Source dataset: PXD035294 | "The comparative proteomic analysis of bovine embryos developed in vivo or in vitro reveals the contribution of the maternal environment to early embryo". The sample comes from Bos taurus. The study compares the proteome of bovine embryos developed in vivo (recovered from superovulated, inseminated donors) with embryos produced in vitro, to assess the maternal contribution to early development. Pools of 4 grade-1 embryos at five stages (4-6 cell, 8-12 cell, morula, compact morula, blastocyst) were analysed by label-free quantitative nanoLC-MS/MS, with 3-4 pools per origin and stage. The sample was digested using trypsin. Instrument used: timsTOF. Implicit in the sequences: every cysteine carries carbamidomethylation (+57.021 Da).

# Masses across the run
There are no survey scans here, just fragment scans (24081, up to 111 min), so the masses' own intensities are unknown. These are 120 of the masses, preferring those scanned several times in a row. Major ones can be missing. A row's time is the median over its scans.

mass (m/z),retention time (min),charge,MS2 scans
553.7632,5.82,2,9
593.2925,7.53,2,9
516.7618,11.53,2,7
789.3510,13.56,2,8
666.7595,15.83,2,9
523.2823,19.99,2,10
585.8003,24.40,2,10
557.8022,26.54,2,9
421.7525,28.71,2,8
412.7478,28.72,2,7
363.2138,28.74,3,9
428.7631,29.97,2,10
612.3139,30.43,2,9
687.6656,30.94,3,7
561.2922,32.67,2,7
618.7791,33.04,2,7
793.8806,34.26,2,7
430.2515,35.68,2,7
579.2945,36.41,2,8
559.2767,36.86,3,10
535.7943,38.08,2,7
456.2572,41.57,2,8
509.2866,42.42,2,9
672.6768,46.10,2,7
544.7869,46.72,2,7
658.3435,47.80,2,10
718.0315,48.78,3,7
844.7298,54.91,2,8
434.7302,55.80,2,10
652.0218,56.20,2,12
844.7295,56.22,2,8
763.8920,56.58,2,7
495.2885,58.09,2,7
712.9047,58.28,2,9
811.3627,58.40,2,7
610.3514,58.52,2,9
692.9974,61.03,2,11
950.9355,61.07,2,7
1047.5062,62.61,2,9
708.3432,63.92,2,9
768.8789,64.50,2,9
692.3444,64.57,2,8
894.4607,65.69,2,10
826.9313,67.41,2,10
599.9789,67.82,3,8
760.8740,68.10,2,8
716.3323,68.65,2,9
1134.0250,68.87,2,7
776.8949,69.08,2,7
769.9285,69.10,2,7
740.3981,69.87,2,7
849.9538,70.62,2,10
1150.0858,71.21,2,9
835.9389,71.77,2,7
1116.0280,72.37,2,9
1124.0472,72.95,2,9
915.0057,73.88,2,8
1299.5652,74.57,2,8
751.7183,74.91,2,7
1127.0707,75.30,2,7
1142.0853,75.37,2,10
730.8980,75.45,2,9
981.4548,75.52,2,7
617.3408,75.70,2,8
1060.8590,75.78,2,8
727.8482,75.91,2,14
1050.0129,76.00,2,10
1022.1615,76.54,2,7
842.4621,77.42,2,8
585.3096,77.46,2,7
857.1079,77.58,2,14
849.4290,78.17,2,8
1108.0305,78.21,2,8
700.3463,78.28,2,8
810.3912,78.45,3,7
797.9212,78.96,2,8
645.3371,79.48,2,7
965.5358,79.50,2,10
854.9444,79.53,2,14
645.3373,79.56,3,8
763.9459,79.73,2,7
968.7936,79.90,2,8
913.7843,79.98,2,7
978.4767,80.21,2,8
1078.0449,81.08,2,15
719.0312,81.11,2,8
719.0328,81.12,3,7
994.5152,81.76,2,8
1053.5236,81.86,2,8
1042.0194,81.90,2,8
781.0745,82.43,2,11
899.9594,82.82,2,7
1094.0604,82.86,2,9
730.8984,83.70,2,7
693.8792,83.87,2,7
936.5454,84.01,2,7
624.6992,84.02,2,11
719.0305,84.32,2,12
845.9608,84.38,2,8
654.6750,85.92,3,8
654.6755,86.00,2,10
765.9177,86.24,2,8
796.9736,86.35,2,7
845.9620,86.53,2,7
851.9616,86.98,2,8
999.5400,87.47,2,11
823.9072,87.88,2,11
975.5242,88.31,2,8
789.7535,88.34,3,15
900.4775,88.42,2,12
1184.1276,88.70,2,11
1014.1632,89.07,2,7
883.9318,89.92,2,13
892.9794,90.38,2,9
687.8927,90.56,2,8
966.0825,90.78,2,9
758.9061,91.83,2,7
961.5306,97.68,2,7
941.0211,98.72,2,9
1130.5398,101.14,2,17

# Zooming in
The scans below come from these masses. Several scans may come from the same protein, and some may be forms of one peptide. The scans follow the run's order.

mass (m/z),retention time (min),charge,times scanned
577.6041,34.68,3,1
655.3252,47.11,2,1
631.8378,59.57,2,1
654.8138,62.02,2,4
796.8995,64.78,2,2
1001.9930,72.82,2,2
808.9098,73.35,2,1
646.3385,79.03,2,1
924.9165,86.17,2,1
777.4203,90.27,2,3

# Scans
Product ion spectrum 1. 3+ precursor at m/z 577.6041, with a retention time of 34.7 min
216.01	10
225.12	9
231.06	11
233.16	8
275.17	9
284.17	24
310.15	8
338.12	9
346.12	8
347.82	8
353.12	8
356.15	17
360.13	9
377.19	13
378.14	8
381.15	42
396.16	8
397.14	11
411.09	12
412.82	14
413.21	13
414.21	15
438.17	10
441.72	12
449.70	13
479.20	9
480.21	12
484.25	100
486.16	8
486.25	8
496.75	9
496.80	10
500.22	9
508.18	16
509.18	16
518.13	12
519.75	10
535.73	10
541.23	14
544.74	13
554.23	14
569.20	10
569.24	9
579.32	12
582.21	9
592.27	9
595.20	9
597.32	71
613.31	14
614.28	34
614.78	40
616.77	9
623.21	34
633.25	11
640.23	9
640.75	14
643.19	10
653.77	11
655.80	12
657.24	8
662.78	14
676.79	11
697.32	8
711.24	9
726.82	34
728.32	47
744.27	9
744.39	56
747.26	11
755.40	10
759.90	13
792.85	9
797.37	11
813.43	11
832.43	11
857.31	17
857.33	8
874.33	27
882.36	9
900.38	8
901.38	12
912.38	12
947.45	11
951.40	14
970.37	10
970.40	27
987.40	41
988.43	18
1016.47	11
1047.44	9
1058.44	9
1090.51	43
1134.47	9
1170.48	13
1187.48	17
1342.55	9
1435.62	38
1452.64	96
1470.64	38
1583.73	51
Best candidate: FLQDHGSDSFLAEHK - 99%
Marked peaks: 484.25 = y_4; 1452.64 = y_13-H2O; 597.32 = y_5; 744.39 = y_6; 1583.73 = y_14; 1090.51 = y_10; 381.15 = int QDH; 987.40 = b_9; 1470.64 = y_13; 614.28 = y_11++; 726.82 = y_13-H2O++; 284.17 = y_2; 662.78 = y_12-H2O++; 413.21 = y_3; 579.32 = y_5-H2O; 813.43 = y_7-H2O; 1016.47 = y_9-NH3; 397.14 = int DHGS; 970.37 = b_9-NH3; 438.17 = int QDHG; 792.85 = b_14++; 882.36 = b_8-H2O; 1134.47 = b_10; 900.38 = b_8; 233.16 = a_2

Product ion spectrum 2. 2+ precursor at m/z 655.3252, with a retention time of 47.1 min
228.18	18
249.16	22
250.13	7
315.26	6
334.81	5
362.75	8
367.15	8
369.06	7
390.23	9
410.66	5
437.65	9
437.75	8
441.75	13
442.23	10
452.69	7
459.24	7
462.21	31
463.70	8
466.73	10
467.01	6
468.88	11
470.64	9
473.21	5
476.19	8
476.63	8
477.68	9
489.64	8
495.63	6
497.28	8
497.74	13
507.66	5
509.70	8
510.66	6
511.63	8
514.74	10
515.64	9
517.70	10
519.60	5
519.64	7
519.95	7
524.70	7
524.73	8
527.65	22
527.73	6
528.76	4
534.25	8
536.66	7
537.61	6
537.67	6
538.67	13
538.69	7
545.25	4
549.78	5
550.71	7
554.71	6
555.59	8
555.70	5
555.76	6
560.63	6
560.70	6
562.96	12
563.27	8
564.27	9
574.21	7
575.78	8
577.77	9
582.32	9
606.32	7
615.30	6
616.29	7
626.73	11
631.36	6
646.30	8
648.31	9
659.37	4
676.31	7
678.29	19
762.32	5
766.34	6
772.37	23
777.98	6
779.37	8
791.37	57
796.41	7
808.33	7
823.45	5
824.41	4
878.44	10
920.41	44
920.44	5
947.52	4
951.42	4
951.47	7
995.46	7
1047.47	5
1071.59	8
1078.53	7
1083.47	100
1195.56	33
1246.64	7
Best candidate: LLYEIDTGEEK - 99%
Marked peaks: 1083.47 = y_9; 791.37 = y_7; 920.41 = y_8; 462.21 = y_4; 678.29 = y_6; 390.23 = b_3; 563.27 = y_5; 545.25 = y_5-H2O

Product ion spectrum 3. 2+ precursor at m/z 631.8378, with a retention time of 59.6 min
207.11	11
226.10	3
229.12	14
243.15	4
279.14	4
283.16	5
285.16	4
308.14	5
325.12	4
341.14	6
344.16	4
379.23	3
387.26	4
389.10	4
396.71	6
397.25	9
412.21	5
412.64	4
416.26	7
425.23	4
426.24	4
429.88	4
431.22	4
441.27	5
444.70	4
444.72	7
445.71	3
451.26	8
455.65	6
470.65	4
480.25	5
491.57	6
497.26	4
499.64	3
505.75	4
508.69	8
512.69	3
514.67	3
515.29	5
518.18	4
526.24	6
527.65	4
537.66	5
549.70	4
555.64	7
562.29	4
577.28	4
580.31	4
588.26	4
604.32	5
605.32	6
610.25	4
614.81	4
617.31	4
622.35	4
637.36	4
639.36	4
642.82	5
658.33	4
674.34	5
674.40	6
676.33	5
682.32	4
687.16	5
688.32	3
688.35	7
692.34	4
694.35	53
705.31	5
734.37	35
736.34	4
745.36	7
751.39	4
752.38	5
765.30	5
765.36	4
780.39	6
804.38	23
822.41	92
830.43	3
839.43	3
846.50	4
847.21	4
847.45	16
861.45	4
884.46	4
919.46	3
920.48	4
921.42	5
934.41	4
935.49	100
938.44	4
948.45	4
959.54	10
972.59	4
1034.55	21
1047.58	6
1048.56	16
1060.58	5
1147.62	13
Best candidate: DLVIQNEYLR - 99%
Marked peaks: 935.49 = y_7; 822.41 = y_6; 694.35 = y_5; 1034.55 = y_8; 229.12 = b_2; 451.26 = y_3; 441.27 = b_4; 676.33 = y_5-H2O; 562.29 = y_4-H2O; 580.31 = y_4

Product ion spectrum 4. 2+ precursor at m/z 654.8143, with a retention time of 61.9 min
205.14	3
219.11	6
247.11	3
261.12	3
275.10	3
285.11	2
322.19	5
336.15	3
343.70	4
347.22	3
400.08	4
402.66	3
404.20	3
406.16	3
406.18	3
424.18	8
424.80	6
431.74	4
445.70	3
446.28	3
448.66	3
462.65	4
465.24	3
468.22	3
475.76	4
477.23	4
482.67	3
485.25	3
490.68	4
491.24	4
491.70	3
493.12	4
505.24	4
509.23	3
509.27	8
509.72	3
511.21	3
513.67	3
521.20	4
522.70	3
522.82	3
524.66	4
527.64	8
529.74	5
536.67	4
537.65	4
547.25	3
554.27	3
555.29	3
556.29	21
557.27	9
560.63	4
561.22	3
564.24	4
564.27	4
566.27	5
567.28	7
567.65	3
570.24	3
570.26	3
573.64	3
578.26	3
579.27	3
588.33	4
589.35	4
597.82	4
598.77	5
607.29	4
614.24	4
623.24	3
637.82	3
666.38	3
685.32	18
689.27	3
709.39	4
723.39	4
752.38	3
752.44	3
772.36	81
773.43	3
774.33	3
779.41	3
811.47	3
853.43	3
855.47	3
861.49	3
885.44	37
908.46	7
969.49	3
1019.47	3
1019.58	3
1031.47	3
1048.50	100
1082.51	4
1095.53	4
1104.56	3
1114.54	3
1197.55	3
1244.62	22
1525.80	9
Best candidate: IM(+15.99)YLSEAYFR - 99%
Marked peaks: 1048.50 = y_8; 772.36 = y_6; 885.44 = y_7; 556.29 = y_4; 685.32 = y_5; 424.18 = b_3; 322.19 = y_2; 406.18 = b_3-H2O; 468.22 = y_3-NH3; 485.25 = y_3; 261.12 = b_2; 1031.47 = y_8-NH3; 511.21 = int EAYF

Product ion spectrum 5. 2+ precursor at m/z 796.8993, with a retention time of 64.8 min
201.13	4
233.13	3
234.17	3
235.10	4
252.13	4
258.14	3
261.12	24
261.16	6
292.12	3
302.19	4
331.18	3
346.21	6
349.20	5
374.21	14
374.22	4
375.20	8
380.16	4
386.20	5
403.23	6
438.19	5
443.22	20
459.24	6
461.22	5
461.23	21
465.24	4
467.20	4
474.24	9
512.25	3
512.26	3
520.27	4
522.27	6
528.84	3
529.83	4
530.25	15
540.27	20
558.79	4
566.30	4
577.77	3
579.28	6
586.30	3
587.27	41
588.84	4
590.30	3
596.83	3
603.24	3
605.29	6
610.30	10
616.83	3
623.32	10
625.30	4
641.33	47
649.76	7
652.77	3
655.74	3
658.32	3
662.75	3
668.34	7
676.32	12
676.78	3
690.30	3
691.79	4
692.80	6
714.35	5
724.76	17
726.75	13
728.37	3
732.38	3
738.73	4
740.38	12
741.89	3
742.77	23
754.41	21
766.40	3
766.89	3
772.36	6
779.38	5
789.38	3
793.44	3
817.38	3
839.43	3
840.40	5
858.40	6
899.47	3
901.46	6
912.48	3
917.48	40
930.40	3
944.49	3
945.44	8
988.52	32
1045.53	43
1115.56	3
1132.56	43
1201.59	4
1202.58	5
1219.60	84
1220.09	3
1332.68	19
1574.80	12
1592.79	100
Best candidate: (+42.01)-AFLSSGAYLTHQQK - 99%
Marked peaks: 1592.79 = precursor; 1219.60 = y_11; 641.33 = y_5; 1045.53 = y_9; 1132.56 = y_10; 587.27 = b_6-H2O; 917.48 = y_7; 988.52 = y_8; 261.12 = b_2; 461.23 = b_4; 754.41 = y_6; 540.27 = y_4; 443.22 = b_4-H2O; 1332.68 = y_12; 530.25 = b_5-H2O; 374.21 = b_3; 676.32 = b_7; 740.38 = y_13++; 623.32 = y_5-H2O; 610.30 = y_11++; 403.23 = y_3; 261.16 = int FL; 605.29 = b_6; 346.21 = a_3; 459.24 = y_7++; 1202.58 = y_11-NH3; 386.20 = y_3-NH3; 1201.59 = y_11-H2O; 658.32 = b_7-H2O; 258.14 = y_2-NH3; 233.13 = a_2; 292.12 = int GAY; 899.47 = y_7-H2O

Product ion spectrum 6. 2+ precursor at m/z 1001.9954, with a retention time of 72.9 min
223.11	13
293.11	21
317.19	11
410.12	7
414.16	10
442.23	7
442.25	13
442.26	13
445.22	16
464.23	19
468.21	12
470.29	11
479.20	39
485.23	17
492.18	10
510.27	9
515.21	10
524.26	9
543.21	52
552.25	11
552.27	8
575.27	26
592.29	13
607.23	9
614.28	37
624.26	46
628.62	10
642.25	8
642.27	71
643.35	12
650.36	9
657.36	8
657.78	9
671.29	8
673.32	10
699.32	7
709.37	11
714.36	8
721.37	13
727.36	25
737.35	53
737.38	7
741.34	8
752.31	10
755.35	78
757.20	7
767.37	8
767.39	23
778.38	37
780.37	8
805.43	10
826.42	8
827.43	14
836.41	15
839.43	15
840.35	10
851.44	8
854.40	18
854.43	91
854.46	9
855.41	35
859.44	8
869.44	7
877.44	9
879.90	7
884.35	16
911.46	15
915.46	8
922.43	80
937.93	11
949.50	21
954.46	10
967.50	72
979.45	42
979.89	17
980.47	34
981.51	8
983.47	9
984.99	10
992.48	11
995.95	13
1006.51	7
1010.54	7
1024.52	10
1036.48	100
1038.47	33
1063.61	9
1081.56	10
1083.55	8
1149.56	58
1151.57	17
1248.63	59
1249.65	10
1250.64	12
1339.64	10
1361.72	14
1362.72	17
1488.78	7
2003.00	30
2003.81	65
Best candidate: SYYEVLVLGGGSGGISM(+15.99)AAR - 99%
Marked peaks: 1036.48 = y_12; 854.43 = b_7; 922.43 = y_10; 755.35 = b_6; 967.50 = b_8; 642.27 = b_5; 1248.63 = y_14; 1149.56 = y_13; 737.35 = b_6-H2O; 543.21 = b_4; 624.26 = b_5-H2O; 979.45 = y_11; 778.38 = y_8; 614.28 = a_5; 575.27 = y_13++; 727.36 = a_6; 949.50 = b_8-H2O; 293.11 = int YE; 464.23 = y_4; 1362.72 = y_15 isotope; 836.41 = b_7-H2O; 1361.72 = y_15; 223.11 = a_2; 721.37 = y_7; 317.19 = y_3; 1339.64 = b_14; 414.16 = b_3; 1024.52 = b_9; 1081.56 = b_10; 515.21 = a_4; 826.42 = a_7; 657.36 = y_7-CH4SO; 1006.51 = b_9-H2O

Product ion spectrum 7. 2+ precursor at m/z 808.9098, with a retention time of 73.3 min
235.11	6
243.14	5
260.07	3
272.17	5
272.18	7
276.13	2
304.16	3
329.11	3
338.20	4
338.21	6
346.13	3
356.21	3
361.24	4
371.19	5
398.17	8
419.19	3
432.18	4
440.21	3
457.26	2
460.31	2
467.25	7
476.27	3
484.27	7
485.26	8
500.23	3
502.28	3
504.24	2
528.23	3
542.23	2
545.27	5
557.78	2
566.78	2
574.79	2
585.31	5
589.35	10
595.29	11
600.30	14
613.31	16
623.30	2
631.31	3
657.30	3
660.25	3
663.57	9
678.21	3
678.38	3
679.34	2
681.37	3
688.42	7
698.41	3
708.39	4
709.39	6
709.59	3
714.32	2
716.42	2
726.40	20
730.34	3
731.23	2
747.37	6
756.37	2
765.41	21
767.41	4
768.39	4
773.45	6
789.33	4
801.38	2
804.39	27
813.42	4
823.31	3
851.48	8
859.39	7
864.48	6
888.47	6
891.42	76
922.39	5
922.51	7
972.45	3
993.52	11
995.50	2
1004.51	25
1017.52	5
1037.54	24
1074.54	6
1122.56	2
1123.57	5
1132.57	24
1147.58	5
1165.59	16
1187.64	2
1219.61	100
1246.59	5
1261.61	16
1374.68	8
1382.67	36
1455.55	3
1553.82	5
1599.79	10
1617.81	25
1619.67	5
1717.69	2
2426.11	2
Best candidate: ELLEQISGFDNVPR - 99%
Marked peaks: 891.42 = y_8; 804.39 = y_7; 1004.51 = y_9; 1132.57 = y_10; 726.40 = b_6; 1261.61 = y_11; 613.31 = b_5; 600.30 = y_5; 485.26 = b_4; 1374.68 = y_12; 467.25 = b_4-H2O; 484.27 = int LLEQ; 747.37 = y_6; 338.21 = b_3-H2O; 371.19 = int LEQ; 1246.59 = b_11; 272.17 = y_2; 1017.52 = b_9; 585.31 = a_5; 813.42 = b_7; 708.39 = b_6-H2O; 698.41 = a_6; 356.21 = b_3; 631.31 = y_11++; 730.34 = y_6-NH3; 557.78 = y_10-H2O++; 566.78 = y_10++; 457.26 = a_4
Likely co-fragmented peptide: SFYPEEVSSMVLTK, 2+, precursor 808.89. Ions: 235.11 = b_2; 398.17 = b_3; 460.31 = y_4; 678.38 = y_6; 765.41 = y_7; 864.48 = y_8; 993.52 = y_9; 1122.56 = y_10; 1219.61 = y_11; 1382.67 = y_12

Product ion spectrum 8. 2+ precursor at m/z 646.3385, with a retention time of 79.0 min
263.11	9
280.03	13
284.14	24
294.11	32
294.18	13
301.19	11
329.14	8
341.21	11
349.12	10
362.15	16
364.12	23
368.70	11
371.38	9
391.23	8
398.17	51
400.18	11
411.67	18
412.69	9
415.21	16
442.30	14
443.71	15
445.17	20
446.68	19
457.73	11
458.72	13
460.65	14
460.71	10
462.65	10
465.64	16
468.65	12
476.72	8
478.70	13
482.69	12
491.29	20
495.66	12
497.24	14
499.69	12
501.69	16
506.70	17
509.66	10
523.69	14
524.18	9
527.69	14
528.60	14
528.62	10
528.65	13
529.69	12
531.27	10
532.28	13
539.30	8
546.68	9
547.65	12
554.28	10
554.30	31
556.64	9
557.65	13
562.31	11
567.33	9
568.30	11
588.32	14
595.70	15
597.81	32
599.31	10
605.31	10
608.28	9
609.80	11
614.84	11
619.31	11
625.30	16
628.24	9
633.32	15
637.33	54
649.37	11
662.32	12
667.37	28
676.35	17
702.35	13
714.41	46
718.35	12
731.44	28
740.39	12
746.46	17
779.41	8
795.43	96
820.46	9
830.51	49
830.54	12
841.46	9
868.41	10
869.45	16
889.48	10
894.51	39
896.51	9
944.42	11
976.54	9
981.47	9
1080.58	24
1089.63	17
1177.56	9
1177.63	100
Best candidate: NPWVQIM(+15.99)LFK - 99%
Marked peaks: 1177.63 = y_9; 795.43 = y_6; 637.33 = precursor-H2O++; 398.17 = b_3; 830.51 = y_7-CH4SO; 894.51 = y_7; 554.30 = y_4; 731.44 = y_6-CH4SO; 667.37 = y_5; 1080.58 = y_8; 625.30 = b_5; 497.24 = b_4; 294.18 = y_2; 532.28 = y_8-NH3++; 341.21 = int VQI; 868.41 = b_7-NH3; 608.28 = b_5-NH3; 981.47 = b_8-NH3

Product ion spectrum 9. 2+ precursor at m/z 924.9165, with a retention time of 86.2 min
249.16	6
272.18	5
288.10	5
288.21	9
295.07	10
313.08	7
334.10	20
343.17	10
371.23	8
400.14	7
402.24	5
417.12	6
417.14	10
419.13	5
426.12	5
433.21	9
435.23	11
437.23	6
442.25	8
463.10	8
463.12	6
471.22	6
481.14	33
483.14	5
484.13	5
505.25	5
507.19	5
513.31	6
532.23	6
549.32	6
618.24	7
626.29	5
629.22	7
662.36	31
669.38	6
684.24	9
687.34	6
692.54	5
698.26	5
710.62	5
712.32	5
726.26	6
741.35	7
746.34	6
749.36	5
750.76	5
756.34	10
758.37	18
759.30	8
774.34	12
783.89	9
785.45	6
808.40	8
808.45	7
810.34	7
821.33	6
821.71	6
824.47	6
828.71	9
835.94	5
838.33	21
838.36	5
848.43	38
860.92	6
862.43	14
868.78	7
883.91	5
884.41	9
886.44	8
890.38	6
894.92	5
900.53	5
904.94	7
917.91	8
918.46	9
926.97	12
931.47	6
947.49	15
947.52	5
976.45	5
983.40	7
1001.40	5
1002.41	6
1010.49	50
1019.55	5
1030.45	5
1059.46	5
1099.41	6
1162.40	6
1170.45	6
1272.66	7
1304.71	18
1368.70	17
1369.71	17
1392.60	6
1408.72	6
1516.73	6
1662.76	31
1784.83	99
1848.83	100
Best candidate: ADMM(+31.99)PFLYWNLM(+15.99)LR - 75%; else ADM(+31.99)MPFLYWNLM(+15.99)LR - 15%
The fragments leave the site open.
Marked peaks (best match): 1848.83 = precursor; 848.43 = y_6; 481.14 = b_4; 1662.76 = y_12; 662.36 = y_5; 838.33 = b_7; 1304.71 = y_10-CH4SO; 1369.71 = y_10 isotope; 1368.70 = y_10; 947.49 = y_7-CH4SO; 435.23 = y_3; 288.21 = y_2; 371.23 = y_3-CH4SO; 810.34 = a_7; 983.40 = b_8-H2O; 463.12 = b_4-H2O; 1001.40 = b_8

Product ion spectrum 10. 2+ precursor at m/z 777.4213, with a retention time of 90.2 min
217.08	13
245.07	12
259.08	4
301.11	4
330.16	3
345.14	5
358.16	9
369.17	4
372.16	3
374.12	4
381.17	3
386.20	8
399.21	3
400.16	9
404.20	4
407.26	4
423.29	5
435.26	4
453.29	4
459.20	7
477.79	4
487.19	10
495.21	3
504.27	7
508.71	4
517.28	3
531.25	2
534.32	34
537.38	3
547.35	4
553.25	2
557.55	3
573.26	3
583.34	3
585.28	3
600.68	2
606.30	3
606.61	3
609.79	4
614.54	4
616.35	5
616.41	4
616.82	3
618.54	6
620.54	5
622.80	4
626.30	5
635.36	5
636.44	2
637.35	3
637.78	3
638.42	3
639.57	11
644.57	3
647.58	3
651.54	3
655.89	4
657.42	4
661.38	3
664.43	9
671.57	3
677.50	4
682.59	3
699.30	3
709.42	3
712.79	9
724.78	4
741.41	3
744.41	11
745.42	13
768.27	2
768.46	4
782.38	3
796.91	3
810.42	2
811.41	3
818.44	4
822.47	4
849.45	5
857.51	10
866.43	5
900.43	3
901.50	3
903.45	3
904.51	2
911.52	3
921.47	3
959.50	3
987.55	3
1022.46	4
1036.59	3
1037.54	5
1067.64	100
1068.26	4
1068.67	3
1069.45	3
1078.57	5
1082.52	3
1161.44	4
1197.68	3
Best candidate: DELEPLLQLVEQK - 90%
Marked peaks: 1067.64 = y_9; 534.32 = y_9++; 217.08 = a_2; 245.07 = b_2; 744.41 = y_6; 487.19 = b_4; 857.51 = y_7; 358.16 = b_3; 664.43 = int PLLQLV; 386.20 = y_3-H2O; 459.20 = a_4; 616.35 = y_5; 330.16 = a_3; 810.42 = b_7

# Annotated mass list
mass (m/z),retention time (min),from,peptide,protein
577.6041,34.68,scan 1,FLQDHGSDSFLAEHK,FKBP3
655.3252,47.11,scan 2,LLYEIDTGEEK,HSPA14
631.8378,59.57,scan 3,DLVIQNEYLR,MAN2B1
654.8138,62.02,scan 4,IM(+15.99)YLSEAYFR,SQOR
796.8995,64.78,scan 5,(+42.01)-AFLSSGAYLTHQQK,NDUFB9
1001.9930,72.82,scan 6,SYYEVLVLGGGSGGISM(+15.99)AAR,SQOR
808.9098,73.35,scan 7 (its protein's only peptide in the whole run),ELLEQISGFDNVPR,LYAR (rests on one peptide)
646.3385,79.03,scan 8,NPWVQIM(+15.99)LFK,MRPS25
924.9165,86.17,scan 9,ADMM(+31.99)PFLYWNLM(+15.99)LR (site uncertain),SQOR
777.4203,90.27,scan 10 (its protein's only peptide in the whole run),DELEPLLQLVEQK,UTP3 (rests on one peptide)

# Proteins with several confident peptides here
- Scans 4, 6 and 9: 3 peptides of Sulfide:quinone oxidoreductase, mitochondrial (SQOR, F1MKF8). These scans cover residues 42-61, 208-217 and 419-432 of its 450 residues.